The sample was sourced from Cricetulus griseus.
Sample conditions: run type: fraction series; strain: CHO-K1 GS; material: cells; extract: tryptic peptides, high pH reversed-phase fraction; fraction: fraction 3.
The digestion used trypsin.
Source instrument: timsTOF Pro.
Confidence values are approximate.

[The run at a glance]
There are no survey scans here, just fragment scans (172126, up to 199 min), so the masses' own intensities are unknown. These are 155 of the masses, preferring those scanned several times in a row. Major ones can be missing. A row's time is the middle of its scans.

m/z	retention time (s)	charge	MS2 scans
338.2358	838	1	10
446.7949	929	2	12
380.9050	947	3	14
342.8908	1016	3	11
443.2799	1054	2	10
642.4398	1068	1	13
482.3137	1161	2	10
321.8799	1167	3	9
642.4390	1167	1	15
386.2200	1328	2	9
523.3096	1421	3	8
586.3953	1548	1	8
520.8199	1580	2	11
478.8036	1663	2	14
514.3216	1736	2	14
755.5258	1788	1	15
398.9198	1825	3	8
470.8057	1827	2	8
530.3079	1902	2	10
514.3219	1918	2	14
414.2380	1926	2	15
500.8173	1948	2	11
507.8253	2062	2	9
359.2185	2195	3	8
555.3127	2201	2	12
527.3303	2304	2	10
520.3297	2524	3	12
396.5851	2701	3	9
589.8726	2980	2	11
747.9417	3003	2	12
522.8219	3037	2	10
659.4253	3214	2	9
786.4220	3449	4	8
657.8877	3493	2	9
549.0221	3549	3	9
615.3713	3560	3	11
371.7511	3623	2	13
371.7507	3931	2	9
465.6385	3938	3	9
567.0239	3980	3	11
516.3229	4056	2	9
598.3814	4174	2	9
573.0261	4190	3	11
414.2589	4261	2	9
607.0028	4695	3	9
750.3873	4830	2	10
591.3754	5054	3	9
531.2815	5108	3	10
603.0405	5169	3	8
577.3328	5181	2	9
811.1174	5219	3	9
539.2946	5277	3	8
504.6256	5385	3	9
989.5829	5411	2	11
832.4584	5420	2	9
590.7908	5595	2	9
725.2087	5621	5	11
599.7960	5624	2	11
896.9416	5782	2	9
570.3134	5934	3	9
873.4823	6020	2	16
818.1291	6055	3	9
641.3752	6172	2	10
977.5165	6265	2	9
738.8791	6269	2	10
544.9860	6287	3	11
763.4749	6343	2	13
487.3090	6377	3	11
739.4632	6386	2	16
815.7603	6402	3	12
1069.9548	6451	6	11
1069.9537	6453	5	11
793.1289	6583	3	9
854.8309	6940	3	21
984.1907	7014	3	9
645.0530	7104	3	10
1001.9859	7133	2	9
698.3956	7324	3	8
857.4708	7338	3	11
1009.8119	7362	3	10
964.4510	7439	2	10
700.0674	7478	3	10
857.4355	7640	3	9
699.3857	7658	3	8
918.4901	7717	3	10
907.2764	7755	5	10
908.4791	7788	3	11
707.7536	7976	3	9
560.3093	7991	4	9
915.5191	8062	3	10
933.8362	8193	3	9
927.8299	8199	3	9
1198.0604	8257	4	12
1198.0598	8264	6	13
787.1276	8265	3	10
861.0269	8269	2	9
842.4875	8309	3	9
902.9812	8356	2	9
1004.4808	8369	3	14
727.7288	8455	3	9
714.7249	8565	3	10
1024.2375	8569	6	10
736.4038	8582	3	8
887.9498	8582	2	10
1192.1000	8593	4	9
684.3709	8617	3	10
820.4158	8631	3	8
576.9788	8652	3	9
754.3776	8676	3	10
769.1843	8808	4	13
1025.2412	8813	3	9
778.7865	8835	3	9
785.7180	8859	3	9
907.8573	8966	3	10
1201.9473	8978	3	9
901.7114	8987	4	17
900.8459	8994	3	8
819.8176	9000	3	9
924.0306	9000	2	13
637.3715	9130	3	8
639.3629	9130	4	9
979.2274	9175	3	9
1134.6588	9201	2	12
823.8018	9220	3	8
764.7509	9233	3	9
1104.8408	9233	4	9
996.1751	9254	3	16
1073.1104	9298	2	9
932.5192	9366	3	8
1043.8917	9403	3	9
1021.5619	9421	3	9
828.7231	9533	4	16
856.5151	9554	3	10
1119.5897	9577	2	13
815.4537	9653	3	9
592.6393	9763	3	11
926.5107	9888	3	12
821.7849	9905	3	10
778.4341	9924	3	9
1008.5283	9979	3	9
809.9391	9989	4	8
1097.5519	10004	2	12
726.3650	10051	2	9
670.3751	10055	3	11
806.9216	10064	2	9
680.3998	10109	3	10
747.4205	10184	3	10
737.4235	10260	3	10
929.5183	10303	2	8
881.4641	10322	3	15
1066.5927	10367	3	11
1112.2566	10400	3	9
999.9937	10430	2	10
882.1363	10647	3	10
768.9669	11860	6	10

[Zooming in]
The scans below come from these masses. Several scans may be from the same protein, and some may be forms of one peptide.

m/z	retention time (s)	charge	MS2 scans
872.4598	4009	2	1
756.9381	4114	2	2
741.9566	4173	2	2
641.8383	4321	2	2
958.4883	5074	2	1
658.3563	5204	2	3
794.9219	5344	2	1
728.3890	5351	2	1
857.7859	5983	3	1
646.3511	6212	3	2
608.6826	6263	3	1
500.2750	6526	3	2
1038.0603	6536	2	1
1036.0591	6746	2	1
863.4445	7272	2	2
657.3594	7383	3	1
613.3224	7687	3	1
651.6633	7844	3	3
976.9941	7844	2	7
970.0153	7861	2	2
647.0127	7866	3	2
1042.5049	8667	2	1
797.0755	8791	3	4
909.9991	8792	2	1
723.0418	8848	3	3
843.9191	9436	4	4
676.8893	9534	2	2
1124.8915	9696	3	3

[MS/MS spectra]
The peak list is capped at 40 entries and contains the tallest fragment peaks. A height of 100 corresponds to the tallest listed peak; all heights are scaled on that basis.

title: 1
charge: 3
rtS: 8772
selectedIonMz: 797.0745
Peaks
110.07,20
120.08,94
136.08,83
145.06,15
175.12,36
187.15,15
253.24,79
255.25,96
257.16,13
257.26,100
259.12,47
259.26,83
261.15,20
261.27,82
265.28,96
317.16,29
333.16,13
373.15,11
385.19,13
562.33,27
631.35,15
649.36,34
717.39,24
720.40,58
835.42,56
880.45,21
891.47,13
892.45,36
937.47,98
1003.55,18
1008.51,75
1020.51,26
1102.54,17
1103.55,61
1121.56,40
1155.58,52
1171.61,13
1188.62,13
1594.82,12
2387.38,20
Assignment: (tmtpro)-AWSADGQTLFAGYTDNLVR
Reliability: 0.99
Peak annotations:
| m/z | ion |
|---|---|
| 120.08 | imm F |
| 136.08 | imm Y |
| 175.12 | y1 |
| 257.16 | y2-NH3 |
| 562.33 | b2 |
| 631.35 | b3-H2O |
| 649.36 | b3 |
| 717.39 | y6 |
| 720.40 | b4 |
| 835.42 | b5 |
| 880.45 | y7 |
| 892.45 | b6 |
| 937.47 | y8 |
| 1008.51 | y9 |
| 1020.51 | b7 |
| 1103.55 | b8-H2O |
| 1121.56 | b8 |
| 1155.58 | y10 |

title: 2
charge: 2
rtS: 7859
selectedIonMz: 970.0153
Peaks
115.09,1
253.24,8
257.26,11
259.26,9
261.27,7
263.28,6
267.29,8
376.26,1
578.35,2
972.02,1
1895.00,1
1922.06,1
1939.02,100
Assignment: (tmtpro)-ATTPQFPDMILSASR
Reliability: 0.60
Peak annotations:
| m/z | ion |
|---|---|
| 376.26 | b1 |
| 578.35 | b3 |
| 1939.02 | prec |

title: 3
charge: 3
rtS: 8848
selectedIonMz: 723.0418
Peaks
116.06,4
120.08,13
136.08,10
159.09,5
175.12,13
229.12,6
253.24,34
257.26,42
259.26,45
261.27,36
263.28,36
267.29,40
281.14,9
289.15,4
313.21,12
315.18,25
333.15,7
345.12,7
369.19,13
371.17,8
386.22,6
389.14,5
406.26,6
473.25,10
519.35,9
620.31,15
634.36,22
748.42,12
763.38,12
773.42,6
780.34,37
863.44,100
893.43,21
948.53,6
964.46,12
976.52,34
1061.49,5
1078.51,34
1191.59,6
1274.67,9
Assignment: (tmtpro)-TLDGGDIINALC(cam)FSPNR
Reliability: 0.99
Peak annotations:
| m/z | ion |
|---|---|
| 120.08 | imm F |
| 175.12 | y1 |
| 369.19 | y3-NH3 |
| 386.22 | y3 |
| 406.26 | b1 |
| 473.25 | y4 |
| 519.35 | b2 |
| 620.31 | y5 |
| 634.36 | b3 |
| 748.42 | b5 |
| 780.34 | y6 |
| 863.44 | b6 |
| 893.43 | y7 |
| 948.53 | a7 |
| 964.46 | y8 |
| 976.52 | b7 |
| 1061.49 | y9-NH3 |
| 1078.51 | y9 |
| 1191.59 | y10 |
| 1274.67 | b10 |

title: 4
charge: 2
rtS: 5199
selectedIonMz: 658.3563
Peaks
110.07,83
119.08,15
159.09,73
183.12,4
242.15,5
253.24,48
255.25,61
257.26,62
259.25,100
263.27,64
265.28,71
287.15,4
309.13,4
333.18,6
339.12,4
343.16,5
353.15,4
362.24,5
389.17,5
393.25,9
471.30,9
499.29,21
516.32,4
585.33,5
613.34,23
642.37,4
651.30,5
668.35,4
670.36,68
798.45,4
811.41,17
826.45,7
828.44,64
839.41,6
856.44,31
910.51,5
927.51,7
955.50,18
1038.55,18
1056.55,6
Assignment: (tmtpro)-GHNGWVTQI
Reliability: 0.99
Peak annotations:
| m/z | ion |
|---|---|
| 110.07 | imm H |
| 159.09 | imm W |
| 309.13 | internal HNG |
| 362.24 | b1 |
| 471.30 | a2 |
| 499.29 | b2 |
| 585.33 | a3 |
| 613.34 | b3 |
| 642.37 | a4 |
| 670.36 | b4 |
| 828.44 | a5 |
| 839.41 | b5-NH3 |
| 856.44 | b5 |
| 927.51 | a6 |
| 955.50 | b6 |
| 1038.55 | b7-H2O |
| 1056.55 | b7 |

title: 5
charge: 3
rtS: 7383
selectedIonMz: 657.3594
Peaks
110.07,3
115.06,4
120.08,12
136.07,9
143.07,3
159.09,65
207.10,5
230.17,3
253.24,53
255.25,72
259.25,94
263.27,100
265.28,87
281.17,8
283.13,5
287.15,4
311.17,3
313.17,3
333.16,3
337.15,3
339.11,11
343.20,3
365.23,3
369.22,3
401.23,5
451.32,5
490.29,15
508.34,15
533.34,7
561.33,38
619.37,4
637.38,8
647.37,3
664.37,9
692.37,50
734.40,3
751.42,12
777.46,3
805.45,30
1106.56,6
Assignment: (tmtpro)-GQAMLWDLNEGK(tmtpro)
Reliability: 0.99
Peak annotations:
| m/z | ion |
|---|---|
| 159.09 | imm W |
| 451.32 | y1 |
| 490.29 | b2 |
| 508.34 | y2 |
| 533.34 | a3 |
| 561.33 | b3 |
| 619.37 | y3-H2O |
| 637.38 | y3 |
| 664.37 | a4 |
| 692.37 | b4 |
| 734.40 | y4-NH3 |
| 751.42 | y4 |
| 777.46 | a5 |
| 805.45 | b5 |
| 1106.56 | b7 |

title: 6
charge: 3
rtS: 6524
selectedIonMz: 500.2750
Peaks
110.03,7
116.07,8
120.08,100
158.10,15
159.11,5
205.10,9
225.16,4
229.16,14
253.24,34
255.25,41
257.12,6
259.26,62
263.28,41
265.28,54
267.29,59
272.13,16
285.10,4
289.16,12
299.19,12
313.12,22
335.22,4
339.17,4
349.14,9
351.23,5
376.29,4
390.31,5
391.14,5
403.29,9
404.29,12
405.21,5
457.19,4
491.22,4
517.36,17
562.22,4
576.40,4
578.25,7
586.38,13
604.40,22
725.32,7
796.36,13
Assignment: (tmtpro)-VLSVAFSSDNR
Reliability: 0.99
Peak annotations:
| m/z | ion |
|---|---|
| 120.08 | imm F |
| 158.10 | y1-NH3 |
| 272.13 | y2-NH3 |
| 289.16 | y2 |
| 376.29 | a1 |
| 404.29 | b1 |
| 491.22 | y4 |
| 517.36 | b2 |
| 576.40 | a3 |
| 578.25 | y5 |
| 586.38 | b3-H2O |
| 604.40 | b3 |
| 725.32 | y6 |
| 796.36 | y7 |

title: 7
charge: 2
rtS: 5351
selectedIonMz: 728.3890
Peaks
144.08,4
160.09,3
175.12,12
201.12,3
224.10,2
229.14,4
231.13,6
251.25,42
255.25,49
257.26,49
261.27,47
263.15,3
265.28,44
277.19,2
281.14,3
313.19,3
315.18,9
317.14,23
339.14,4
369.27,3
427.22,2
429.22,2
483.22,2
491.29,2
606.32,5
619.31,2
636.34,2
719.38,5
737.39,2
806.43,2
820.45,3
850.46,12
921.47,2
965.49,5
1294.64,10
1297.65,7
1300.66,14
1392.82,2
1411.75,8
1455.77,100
Assignment: (tmtpro)-WDLTTGTTTR
Reliability: 0.90
Peak annotations:
| m/z | ion |
|---|---|
| 175.12 | y1 |
| 491.29 | b1 |
| 606.32 | b2 |
| 619.31 | y6-NH3 |
| 719.38 | prec-H2O++ |
| 820.45 | b4 |
| 850.46 | y8 |
| 965.49 | y9 |
| 1455.77 | prec |

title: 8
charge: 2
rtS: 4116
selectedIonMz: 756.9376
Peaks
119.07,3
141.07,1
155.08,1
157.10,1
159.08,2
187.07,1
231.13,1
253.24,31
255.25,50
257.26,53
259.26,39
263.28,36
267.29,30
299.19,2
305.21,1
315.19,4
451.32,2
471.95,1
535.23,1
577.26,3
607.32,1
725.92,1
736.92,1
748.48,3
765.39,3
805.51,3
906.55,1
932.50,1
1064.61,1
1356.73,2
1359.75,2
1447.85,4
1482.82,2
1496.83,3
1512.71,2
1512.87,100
Assignment: (tmtpro)-C(cam)AATGPSIK(tmtpro)
Reliability: 0.65
Peak annotations:
| m/z | ion |
|---|---|
| 305.21 | tag ion |
| 451.32 | y1 |
| 607.32 | b3 |
| 748.48 | y4 |
| 765.39 | b5 |
| 805.51 | y5 |
| 906.55 | y6 |
| 1512.87 | prec |

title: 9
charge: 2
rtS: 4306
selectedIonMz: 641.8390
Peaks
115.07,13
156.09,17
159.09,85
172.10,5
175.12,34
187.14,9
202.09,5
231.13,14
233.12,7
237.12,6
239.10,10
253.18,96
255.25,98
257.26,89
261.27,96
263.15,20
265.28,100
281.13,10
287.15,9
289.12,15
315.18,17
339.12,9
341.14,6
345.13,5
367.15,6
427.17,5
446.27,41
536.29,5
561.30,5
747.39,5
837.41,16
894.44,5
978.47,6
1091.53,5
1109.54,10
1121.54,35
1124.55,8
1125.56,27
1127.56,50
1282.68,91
Assignment: (tmtpro)-SGSWDGTLR
Reliability: 0.80
Peak annotations:
| m/z | ion |
|---|---|
| 159.09 | imm W |
| 175.12 | y1 |
| 446.27 | y4 |
| 536.29 | b3 |
| 561.30 | y5 |
| 747.39 | y6 |
| 837.41 | b5 |
| 894.44 | b6 |
| 1282.68 | prec |

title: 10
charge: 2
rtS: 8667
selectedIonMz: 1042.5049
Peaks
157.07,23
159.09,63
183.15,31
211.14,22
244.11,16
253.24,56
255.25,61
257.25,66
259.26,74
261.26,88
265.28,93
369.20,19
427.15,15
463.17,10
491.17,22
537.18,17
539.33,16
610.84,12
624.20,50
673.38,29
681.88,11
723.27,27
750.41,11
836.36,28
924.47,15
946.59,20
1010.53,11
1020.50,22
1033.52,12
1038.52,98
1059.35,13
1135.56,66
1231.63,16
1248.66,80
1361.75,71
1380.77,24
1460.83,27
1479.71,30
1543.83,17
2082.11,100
Assignment: (tmtpro)-FSPNSSNPIIVSC(cam)GWD
Reliability: 0.99
Peak annotations:
| m/z | ion |
|---|---|
| 159.09 | imm W |
| 211.14 | internal PI |
| 491.17 | internal SC(cam)GW |
| 537.18 | y4 |
| 624.20 | y5 |
| 723.27 | y6 |
| 750.41 | b4 |
| 836.36 | y7 |
| 924.47 | b6 |
| 1020.50 | b7-H2O |
| 1033.52 | prec-H2O++ |
| 1038.52 | b7 |
| 1135.56 | b8 |
| 1231.63 | b9-NH3 |
| 1248.66 | b9 |
| 1361.75 | b10 |
| 1460.83 | b11 |

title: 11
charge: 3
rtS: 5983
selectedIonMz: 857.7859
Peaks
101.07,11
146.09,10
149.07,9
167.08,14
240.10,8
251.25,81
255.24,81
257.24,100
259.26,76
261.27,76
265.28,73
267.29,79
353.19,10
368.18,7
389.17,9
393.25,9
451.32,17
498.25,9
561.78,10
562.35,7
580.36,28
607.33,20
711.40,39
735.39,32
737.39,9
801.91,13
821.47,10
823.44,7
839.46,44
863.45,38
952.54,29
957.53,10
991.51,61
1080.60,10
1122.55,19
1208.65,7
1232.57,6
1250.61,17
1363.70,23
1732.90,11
Assignment: (tmtpro)-SSQQQQMQLQQLQMEK(tmtpro)
Reliability: 0.99
Peak annotations:
| m/z | ion |
|---|---|
| 451.32 | y1 |
| 562.35 | y2-H2O |
| 580.36 | y2 |
| 607.33 | b3 |
| 711.40 | y3 |
| 735.39 | b4 |
| 839.46 | y4 |
| 863.45 | b5 |
| 952.54 | y5 |
| 991.51 | b6 |
| 1080.60 | y6 |
| 1122.55 | b7 |
| 1208.65 | y7 |
| 1250.61 | b8 |
| 1732.90 | b12 |

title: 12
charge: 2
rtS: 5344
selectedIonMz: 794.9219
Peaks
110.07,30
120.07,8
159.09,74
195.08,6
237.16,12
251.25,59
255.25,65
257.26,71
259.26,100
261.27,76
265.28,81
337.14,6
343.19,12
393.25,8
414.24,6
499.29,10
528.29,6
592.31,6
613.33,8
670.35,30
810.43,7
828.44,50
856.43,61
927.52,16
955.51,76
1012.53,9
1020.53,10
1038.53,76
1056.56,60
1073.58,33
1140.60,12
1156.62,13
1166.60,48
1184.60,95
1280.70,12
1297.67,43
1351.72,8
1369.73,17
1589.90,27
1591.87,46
Relative to scan 4, the neutral mass is about 273.13 Da heavier. Recurring here: that scan's b2, b3, b4, b5, b6 and b7.
Assignment: (tmtpro)-GHNGWVTQIATT
Reliability: 0.99
Peak annotations:
| m/z | ion |
|---|---|
| 110.07 | imm H |
| 159.09 | imm W |
| 499.29 | b2 |
| 613.33 | b3 |
| 670.35 | b4 |
| 828.44 | a5 |
| 856.43 | b5 |
| 955.51 | b6 |
| 1038.53 | b7-H2O |
| 1056.56 | b7 |
| 1156.62 | a8 |
| 1166.60 | b8-H2O |
| 1184.60 | b8 |
| 1297.67 | b9 |
| 1351.72 | b10-NH3 |

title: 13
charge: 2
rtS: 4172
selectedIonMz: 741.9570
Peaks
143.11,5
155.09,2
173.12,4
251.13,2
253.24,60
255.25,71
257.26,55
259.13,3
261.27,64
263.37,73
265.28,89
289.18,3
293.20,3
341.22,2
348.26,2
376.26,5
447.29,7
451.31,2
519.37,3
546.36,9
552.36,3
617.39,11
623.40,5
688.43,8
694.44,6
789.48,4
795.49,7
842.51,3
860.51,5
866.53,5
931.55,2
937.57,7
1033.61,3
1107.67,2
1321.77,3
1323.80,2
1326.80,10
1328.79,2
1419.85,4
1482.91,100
Assignment: (tmtpro)-AAVAATAATK(tmtpro)
Reliability: 0.90
Peak annotations:
| m/z | ion |
|---|---|
| 348.26 | a1 |
| 376.26 | b1 |
| 447.29 | b2 |
| 451.31 | y1 |
| 546.36 | b3 |
| 552.36 | y2 |
| 617.39 | b4 |
| 623.40 | y3 |
| 688.43 | b5 |
| 694.44 | y4 |
| 789.48 | b6 |
| 795.49 | y5 |
| 842.51 | b7-H2O |
| 860.51 | b7 |
| 866.53 | y6 |
| 931.55 | b8 |
| 937.57 | y7 |
| 1107.67 | y9 |
| 1482.91 | prec |

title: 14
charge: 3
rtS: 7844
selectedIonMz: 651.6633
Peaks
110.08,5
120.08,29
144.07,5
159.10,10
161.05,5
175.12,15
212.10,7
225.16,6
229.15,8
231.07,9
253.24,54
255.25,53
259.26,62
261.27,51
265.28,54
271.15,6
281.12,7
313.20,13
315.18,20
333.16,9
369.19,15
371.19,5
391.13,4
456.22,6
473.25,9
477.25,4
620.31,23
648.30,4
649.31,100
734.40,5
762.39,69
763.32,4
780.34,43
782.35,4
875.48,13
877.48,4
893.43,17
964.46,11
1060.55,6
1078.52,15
Against scan 3, the neutral mass is about 214.14 Da lighter. Shared peaks include scan 3's y1, y4, y5, y6, y7, y8 and y9. Shifted by that mass: that scan's b6 to 649.31 (b4 here), b7 to 762.39 (b5 here), b10 to 1060.55 (b8 here).
Assignment: (tmtpro)-DGGDIINALC(cam)FSPNR
Reliability: 0.99
Peak annotations:
| m/z | ion |
|---|---|
| 120.08 | imm F |
| 175.12 | y1 |
| 369.19 | y3-NH3 |
| 456.22 | y4-NH3 |
| 473.25 | y4 |
| 620.31 | y5 |
| 649.31 | b4 |
| 734.40 | a5 |
| 762.39 | b5 |
| 763.32 | y6-NH3 |
| 780.34 | y6 |
| 875.48 | b6 |
| 893.43 | y7 |
| 964.46 | y8 |
| 1060.55 | b8 |
| 1078.52 | y9 |

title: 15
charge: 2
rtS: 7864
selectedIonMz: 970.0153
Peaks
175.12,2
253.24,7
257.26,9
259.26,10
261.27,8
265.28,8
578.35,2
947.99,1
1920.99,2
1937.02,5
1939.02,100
Assignment: (tmtpro)-ATTPQFPDMILSASR
Reliability: 0.60
Peak annotations:
| m/z | ion |
|---|---|
| 175.12 | y1 |
| 578.35 | b3 |
| 1939.02 | prec |

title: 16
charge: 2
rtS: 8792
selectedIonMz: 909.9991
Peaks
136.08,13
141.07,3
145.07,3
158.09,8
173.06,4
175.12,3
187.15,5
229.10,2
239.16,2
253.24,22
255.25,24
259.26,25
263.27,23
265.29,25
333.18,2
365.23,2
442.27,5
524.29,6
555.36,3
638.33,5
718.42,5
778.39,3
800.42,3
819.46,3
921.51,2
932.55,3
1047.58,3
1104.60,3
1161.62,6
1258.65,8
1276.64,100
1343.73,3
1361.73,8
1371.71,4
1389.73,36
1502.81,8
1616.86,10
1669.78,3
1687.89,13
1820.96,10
Assignment: (tmtpro)-HLYTLDGGDIINAL
Reliability: 0.99
Peak annotations:
| m/z | ion |
|---|---|
| 136.08 | imm Y |
| 173.06 | internal DG |
| 442.27 | b1 |
| 555.36 | b2 |
| 718.42 | b3 |
| 800.42 | b12-NH3++ |
| 819.46 | b4 |
| 932.55 | b5 |
| 1047.58 | b6 |
| 1104.60 | b7 |
| 1161.62 | b8 |
| 1258.65 | b9-H2O |
| 1276.64 | b9 |
| 1361.73 | a10 |
| 1371.71 | b10-H2O |
| 1389.73 | b10 |
| 1502.81 | b11 |
| 1616.86 | b12 |
| 1687.89 | b13 |

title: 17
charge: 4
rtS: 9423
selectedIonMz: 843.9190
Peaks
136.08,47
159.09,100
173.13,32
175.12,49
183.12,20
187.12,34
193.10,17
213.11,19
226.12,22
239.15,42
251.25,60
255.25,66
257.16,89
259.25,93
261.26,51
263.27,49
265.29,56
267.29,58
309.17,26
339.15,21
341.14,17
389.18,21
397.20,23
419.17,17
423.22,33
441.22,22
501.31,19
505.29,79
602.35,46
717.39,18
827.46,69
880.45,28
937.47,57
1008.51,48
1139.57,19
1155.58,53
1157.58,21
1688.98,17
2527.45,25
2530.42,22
Relative to scan 1, the neutral mass is about 983.45 Da heavier. Shared peaks include scan 1's y1, y6, y7, y8, y9 and y10.
Assignment: (tmtpro)-AEPPQC(cam)TSLAWSADGQTLFAGYTDNLVR
Reliability: 0.90
Peak annotations:
| m/z | ion |
|---|---|
| 136.08 | imm Y |
| 159.09 | imm W |
| 175.12 | y1 |
| 226.12 | internal PQ |
| 257.16 | y2-NH3 |
| 501.31 | y4 |
| 505.29 | b2 |
| 602.35 | b3 |
| 717.39 | y6 |
| 827.46 | b5 |
| 880.45 | y7 |
| 937.47 | y8 |
| 1008.51 | y9 |
| 1155.58 | y10 |

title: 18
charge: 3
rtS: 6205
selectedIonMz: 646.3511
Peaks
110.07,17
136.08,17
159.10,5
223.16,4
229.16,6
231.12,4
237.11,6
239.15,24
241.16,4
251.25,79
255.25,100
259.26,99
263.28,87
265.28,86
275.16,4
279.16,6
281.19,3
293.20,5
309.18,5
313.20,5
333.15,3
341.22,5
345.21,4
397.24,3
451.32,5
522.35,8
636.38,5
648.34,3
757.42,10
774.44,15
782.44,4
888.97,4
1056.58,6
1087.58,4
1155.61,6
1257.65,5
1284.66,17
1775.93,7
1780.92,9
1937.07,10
Assignment: (tmtpro)-RPTDYFAEMAK(tmtpro)
Reliability: 0.90
Peak annotations:
| m/z | ion |
|---|---|
| 136.08 | imm Y |
| 451.32 | y1 |
| 522.35 | y2 |
| 757.42 | b4-NH3 |
| 774.44 | b4 |
| 782.44 | y4 |
| 1155.61 | b7 |
| 1284.66 | b8 |

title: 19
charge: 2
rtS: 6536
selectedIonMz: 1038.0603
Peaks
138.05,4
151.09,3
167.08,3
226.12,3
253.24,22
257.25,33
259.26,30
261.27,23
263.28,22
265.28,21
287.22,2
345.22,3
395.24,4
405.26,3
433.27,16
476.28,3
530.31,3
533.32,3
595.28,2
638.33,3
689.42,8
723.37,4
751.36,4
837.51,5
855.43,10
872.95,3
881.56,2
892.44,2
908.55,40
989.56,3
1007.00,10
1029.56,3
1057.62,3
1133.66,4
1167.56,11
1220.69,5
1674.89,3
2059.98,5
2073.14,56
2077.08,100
Assignment: (tmtpro)-QPPPLAPQSPQGGVLGGGN
Reliability: 0.85
Peak annotations:
| m/z | ion |
|---|---|
| 433.27 | b1 |
| 837.51 | b5 |
| 855.43 | y10 |
| 908.55 | b6 |
| 1133.66 | b8 |
| 1167.56 | y13 |
| 1220.69 | b9 |

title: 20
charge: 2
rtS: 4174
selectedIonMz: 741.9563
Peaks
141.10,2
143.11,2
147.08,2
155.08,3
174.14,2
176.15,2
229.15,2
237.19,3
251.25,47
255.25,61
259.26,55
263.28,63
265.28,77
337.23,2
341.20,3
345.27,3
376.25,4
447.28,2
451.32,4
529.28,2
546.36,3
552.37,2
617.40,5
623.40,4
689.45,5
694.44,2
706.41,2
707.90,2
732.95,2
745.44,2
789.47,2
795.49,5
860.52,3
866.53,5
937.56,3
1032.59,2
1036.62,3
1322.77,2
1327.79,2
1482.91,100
Same precursor as scan 13 and at about the same time. Recurring here: scan 13's b7, y1, y2, y3, y4, y5, y6 and y7.
Assignment: (tmtpro)-AAVAATAATK(tmtpro)
Reliability: 0.90
Peak annotations:
| m/z | ion |
|---|---|
| 376.25 | b1 |
| 447.28 | b2 |
| 451.32 | y1 |
| 546.36 | b3 |
| 552.37 | y2 |
| 617.40 | b4 |
| 623.40 | y3 |
| 694.44 | y4 |
| 732.95 | prec-H2O++ |
| 789.47 | b6 |
| 795.49 | y5 |
| 860.52 | b7 |
| 866.53 | y6 |
| 937.56 | y7 |
| 1032.59 | b9 |
| 1036.62 | y8 |
| 1482.91 | prec |

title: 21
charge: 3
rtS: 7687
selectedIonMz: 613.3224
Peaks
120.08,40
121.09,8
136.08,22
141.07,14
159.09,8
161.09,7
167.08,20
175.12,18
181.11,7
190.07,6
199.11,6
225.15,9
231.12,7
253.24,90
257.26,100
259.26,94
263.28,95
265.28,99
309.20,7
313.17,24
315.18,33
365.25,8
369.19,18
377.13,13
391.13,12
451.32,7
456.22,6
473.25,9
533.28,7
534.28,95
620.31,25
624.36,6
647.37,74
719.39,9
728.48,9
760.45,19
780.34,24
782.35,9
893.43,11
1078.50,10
Against scan 14, this peptide measures about 115.02 Da lighter. Shared peaks include that scan's y1, y5, y6, y7 and y9. Moved by the same mass: that scan's b4 to 534.28 (b3 here), b5 to 647.37 (b4 here), b6 to 760.45 (b5 here).
Assignment: (tmtpro)-GGDIINALC(cam)FSPNR
Reliability: 0.99
Peak annotations:
| m/z | ion |
|---|---|
| 120.08 | imm F |
| 175.12 | y1 |
| 369.19 | y3-NH3 |
| 456.22 | y4-NH3 |
| 534.28 | b3 |
| 620.31 | y5 |
| 647.37 | b4 |
| 760.45 | b5 |
| 780.34 | y6 |
| 893.43 | y7 |
| 1078.50 | y9 |

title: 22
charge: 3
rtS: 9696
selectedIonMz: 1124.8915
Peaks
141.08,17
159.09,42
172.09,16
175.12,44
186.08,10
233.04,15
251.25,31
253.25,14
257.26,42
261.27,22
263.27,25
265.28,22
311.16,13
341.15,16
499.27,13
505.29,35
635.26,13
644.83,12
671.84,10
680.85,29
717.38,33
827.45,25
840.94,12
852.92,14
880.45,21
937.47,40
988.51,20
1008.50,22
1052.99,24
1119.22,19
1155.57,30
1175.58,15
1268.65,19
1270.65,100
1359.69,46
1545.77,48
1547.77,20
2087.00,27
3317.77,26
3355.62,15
Same neutral mass as scan 17, in a different charge state, but 5 min later. Shared peaks include scan 17's b2, b5, y1, y6, y7, y8, y9 and y10.
Assignment: (tmtpro)-AEPPQC(cam)TSLAWSADGQTLFAGYTDNLVR
Reliability: 0.90
Peak annotations:
| m/z | ion |
|---|---|
| 159.09 | imm W |
| 175.12 | y1 |
| 505.29 | b2 |
| 717.38 | y6 |
| 827.45 | b5 |
| 880.45 | y7 |
| 937.47 | y8 |
| 1008.50 | y9 |
| 1119.22 | prec-NH3+++ |
| 1155.57 | y10 |
| 1175.58 | b8 |
| 1268.65 | y11 |
| 1270.65 | b9-H2O |
| 1359.69 | b10 |
| 1545.77 | b11 |
| 2087.00 | b17-H2O |

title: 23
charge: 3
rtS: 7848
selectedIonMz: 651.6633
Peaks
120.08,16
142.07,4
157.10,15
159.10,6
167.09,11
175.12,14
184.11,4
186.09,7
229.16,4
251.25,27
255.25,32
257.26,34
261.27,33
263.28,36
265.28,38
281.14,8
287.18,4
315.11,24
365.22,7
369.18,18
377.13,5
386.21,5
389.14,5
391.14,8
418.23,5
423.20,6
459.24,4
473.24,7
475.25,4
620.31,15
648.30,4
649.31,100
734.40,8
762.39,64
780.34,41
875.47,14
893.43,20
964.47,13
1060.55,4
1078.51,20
The same precursor as scan 14 and at about the same time. Recurring here: that scan's b8, y1, y4, y5, y6, y7, y8 and y9.
Assignment: (tmtpro)-DGGDIINALC(cam)FSPNR
Reliability: 0.99
Peak annotations:
| m/z | ion |
|---|---|
| 120.08 | imm F |
| 175.12 | y1 |
| 369.18 | y3-NH3 |
| 386.21 | y3 |
| 473.24 | y4 |
| 620.31 | y5 |
| 649.31 | b4 |
| 734.40 | a5 |
| 762.39 | b5 |
| 780.34 | y6 |
| 875.47 | b6 |
| 893.43 | y7 |
| 964.47 | y8 |
| 1060.55 | b8 |
| 1078.51 | y9 |

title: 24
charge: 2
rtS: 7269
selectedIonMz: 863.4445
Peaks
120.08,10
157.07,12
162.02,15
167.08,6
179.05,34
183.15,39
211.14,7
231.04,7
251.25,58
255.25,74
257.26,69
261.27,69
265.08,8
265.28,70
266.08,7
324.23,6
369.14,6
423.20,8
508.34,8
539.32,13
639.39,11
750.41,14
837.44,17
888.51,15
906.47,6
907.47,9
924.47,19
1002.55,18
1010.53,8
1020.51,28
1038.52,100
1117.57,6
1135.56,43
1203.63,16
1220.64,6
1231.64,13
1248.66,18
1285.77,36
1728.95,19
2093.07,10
Compared with scan 10, the neutral mass is about 358.12 Da lighter. Recurring here: scan 10's b4, b6, b7, b8 and b9. Shifted by that mass: scan 10's y4 to 179.05 (y1 here), y5 to 266.08 (y2 here).
Assignment: (tmtpro)-FSPNSSNPIIVSC(cam)
Reliability: 0.99
Peak annotations:
| m/z | ion |
|---|---|
| 120.08 | imm F |
| 179.05 | y1 |
| 266.08 | y2 |
| 324.23 | internal PII |
| 539.32 | b2 |
| 750.41 | b4 |
| 837.44 | b5 |
| 906.47 | b6-H2O |
| 924.47 | b6 |
| 1010.53 | a7 |
| 1020.51 | b7-H2O |
| 1038.52 | b7 |
| 1117.57 | b8-H2O |
| 1135.56 | b8 |
| 1231.64 | b9-NH3 |
| 1248.66 | b9 |

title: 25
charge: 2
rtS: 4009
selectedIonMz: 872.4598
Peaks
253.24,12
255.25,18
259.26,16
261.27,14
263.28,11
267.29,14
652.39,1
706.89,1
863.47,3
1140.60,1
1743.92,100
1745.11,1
Assignment: (tmtpro)-SPDGSLC(cam)ASGGK(tmtpro)
Reliability: 0.60
Peak annotations:
| m/z | ion |
|---|---|
| 652.39 | y4 |
| 863.47 | prec-H2O++ |
| 1140.60 | y9 |
| 1743.92 | prec |

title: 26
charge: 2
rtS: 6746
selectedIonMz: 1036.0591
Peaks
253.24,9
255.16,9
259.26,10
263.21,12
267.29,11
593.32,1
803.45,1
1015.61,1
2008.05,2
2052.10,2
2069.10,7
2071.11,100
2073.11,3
Assignment: (tmtpro)-SSNPIIVSC(cam)GWDK(tmtpro)
Reliability: 0.85
Peak annotations:
| m/z | ion |
|---|---|
| 593.32 | b3 |
| 803.45 | b5 |
| 1015.61 | b7 |
| 2071.11 | prec |

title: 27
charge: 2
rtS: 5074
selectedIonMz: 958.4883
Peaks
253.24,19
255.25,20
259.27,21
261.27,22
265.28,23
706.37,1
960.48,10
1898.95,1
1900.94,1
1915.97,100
Assignment: (tmtpro)-DQSASTTYFC(cam)K(tmtpro)
Reliability: 0.60
Peak annotations:
| m/z | ion |
|---|---|
| 706.37 | b4 |
| 1915.97 | prec |

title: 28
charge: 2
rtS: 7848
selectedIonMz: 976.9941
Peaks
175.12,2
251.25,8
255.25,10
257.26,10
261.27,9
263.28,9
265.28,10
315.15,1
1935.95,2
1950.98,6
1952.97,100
Assignment: (tmtpro)-DGGDIINALC(cam)FSPNR
Reliability: 0.60
Peak annotations:
| m/z | ion |
|---|---|
| 175.12 | y1 |
| 1952.97 | prec |

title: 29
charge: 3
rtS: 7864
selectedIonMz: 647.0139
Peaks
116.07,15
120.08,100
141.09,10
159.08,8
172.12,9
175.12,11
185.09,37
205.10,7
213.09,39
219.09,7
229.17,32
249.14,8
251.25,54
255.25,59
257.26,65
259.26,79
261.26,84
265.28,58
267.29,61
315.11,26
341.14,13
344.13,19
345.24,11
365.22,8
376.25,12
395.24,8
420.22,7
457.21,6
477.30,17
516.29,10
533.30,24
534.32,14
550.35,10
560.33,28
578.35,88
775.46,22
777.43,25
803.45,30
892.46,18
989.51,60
Assignment: (tmtpro)-ATTPQFPDMILSASR
Reliability: 0.99
Peak annotations:
| m/z | ion |
|---|---|
| 120.08 | imm F |
| 175.12 | y1 |
| 344.13 | internal PDM |
| 376.25 | b1 |
| 420.22 | y4 |
| 457.21 | internal PDMI |
| 477.30 | b2 |
| 533.30 | y5 |
| 550.35 | a3 |
| 560.33 | b3-H2O |
| 578.35 | b3 |
| 775.46 | a5 |
| 777.43 | y7 |
| 803.45 | b5 |
| 892.46 | y8 |
| 989.51 | y9 |

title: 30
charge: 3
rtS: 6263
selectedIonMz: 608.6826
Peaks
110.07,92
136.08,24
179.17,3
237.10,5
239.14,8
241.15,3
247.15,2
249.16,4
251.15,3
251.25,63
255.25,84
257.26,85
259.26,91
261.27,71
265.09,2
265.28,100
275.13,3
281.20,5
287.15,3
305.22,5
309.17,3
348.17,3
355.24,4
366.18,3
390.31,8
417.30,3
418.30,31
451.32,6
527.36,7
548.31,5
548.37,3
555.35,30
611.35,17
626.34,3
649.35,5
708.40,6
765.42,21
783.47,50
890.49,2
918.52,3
Assignment: (tmtpro)-LHLDYIGPC(cam)K(tmtpro)
Reliability: 0.99
Peak annotations:
| m/z | ion |
|---|---|
| 110.07 | imm H |
| 136.08 | imm Y |
| 305.22 | tag ion |
| 366.18 | internal HLD |
| 390.31 | a1 |
| 418.30 | b1 |
| 451.32 | y1 |
| 527.36 | a2 |
| 555.35 | b2 |
| 611.35 | y2 |
| 626.34 | y8-H2O++ |
| 708.40 | y3 |
| 765.42 | y4 |
| 783.47 | b4 |

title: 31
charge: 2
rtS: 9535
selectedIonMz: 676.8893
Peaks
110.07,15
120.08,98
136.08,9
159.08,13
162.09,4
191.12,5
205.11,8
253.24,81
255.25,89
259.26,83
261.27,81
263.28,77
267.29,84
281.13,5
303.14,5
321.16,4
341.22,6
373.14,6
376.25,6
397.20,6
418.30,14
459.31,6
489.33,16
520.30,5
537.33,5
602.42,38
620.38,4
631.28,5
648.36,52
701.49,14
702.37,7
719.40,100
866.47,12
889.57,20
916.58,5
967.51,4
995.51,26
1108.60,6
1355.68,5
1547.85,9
Assignment: (tmtpro)-ASGQAFELIL
Reliability: 0.99
Peak annotations:
| m/z | ion |
|---|---|
| 120.08 | imm F |
| 376.25 | b1 |
| 520.30 | b3 |
| 648.36 | b4 |
| 702.37 | b5-NH3 |
| 719.40 | b5 |
| 866.47 | b6 |
| 967.51 | a7 |
| 995.51 | b7 |

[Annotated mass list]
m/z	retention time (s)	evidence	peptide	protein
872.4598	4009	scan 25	(tmtpro)-SPDGSLC(cam)ASGGK(tmtpro) (uncertain)	Rack1, if the peptide is right
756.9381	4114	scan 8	(tmtpro)-C(cam)AATGPSIK(tmtpro) (uncertain)	Rack1, if the peptide is right
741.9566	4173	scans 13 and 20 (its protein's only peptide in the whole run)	(tmtpro)-AAVAATAATK(tmtpro)	Hacd2 (rests on one peptide)
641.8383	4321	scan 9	(tmtpro)-SGSWDGTLR (uncertain)	Rack1, if the peptide is right
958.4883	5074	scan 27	(tmtpro)-DQSASTTYFC(cam)K(tmtpro) (uncertain)	1-alkyl-2-acetylglycerophosphocholine esterase (A0A061IHN3), if the peptide is right
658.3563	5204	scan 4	(tmtpro)-GHNGWVTQI	Rack1
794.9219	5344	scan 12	(tmtpro)-GHNGWVTQIATT	Rack1
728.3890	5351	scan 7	(tmtpro)-WDLTTGTTTR	Rack1
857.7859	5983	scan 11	(tmtpro)-SSQQQQMQLQQLQMEK(tmtpro)	Yap1
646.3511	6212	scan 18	(tmtpro)-RPTDYFAEMAK(tmtpro)	Ebna1bp2
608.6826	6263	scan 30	(tmtpro)-LHLDYIGPC(cam)K(tmtpro)	Sparc
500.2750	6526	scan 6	(tmtpro)-VLSVAFSSDNR	Rack1
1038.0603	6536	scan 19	(tmtpro)-QPPPLAPQSPQGGVLGGGN	Yap1
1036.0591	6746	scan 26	(tmtpro)-SSNPIIVSC(cam)GWDK(tmtpro)	Rack1
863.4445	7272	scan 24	(tmtpro)-FSPNSSNPIIVSC(cam)	Rack1
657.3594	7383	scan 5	(tmtpro)-GQAMLWDLNEGK(tmtpro)	Rack1
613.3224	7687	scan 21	(tmtpro)-GGDIINALC(cam)FSPNR	Rack1
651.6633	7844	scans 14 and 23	(tmtpro)-DGGDIINALC(cam)FSPNR	Rack1
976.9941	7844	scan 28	(tmtpro)-DGGDIINALC(cam)FSPNR (uncertain)	Rack1, if the peptide is right
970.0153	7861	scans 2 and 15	(tmtpro)-ATTPQFPDMILSASR (uncertain)	Rack1, if the peptide is right
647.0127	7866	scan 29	(tmtpro)-ATTPQFPDMILSASR	Rack1
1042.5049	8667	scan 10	(tmtpro)-FSPNSSNPIIVSC(cam)GWD	Rack1
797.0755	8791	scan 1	(tmtpro)-AWSADGQTLFAGYTDNLVR	Rack1
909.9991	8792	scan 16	(tmtpro)-HLYTLDGGDIINAL	Rack1
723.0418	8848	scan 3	(tmtpro)-TLDGGDIINALC(cam)FSPNR	Rack1
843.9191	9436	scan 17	(tmtpro)-AEPPQC(cam)TSLAWSADGQTLFAGYTDNLVR	Rack1
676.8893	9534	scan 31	(tmtpro)-ASGQAFELIL	1-alkyl-2-acetylglycerophosphocholine esterase (A0A061IHN3)
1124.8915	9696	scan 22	(tmtpro)-AEPPQC(cam)TSLAWSADGQTLFAGYTDNLVR	Rack1

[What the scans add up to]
- Scans 1, 3, 4, 5, 6, 7, 10, 12, 14, 16, 17, 21, 22, 23, 24, 26 and 29: 15 peptides of Small ribosomal subunit protein RACK1 (Rack1, A0A8C2MBB0). These scans cover residues 13-36, 90-99, 108-118, 156-172, 214-245 and 281-308 of its 317 residues. Scans 2, 8, 9, 15, 25 and 28 may belong here too.
- Scans 11 and 19: 2 peptides of Transcriptional coactivator YAP1 (Yap1, A0A9J7FXZ8). These scans cover residues 267-301 of its 494 residues.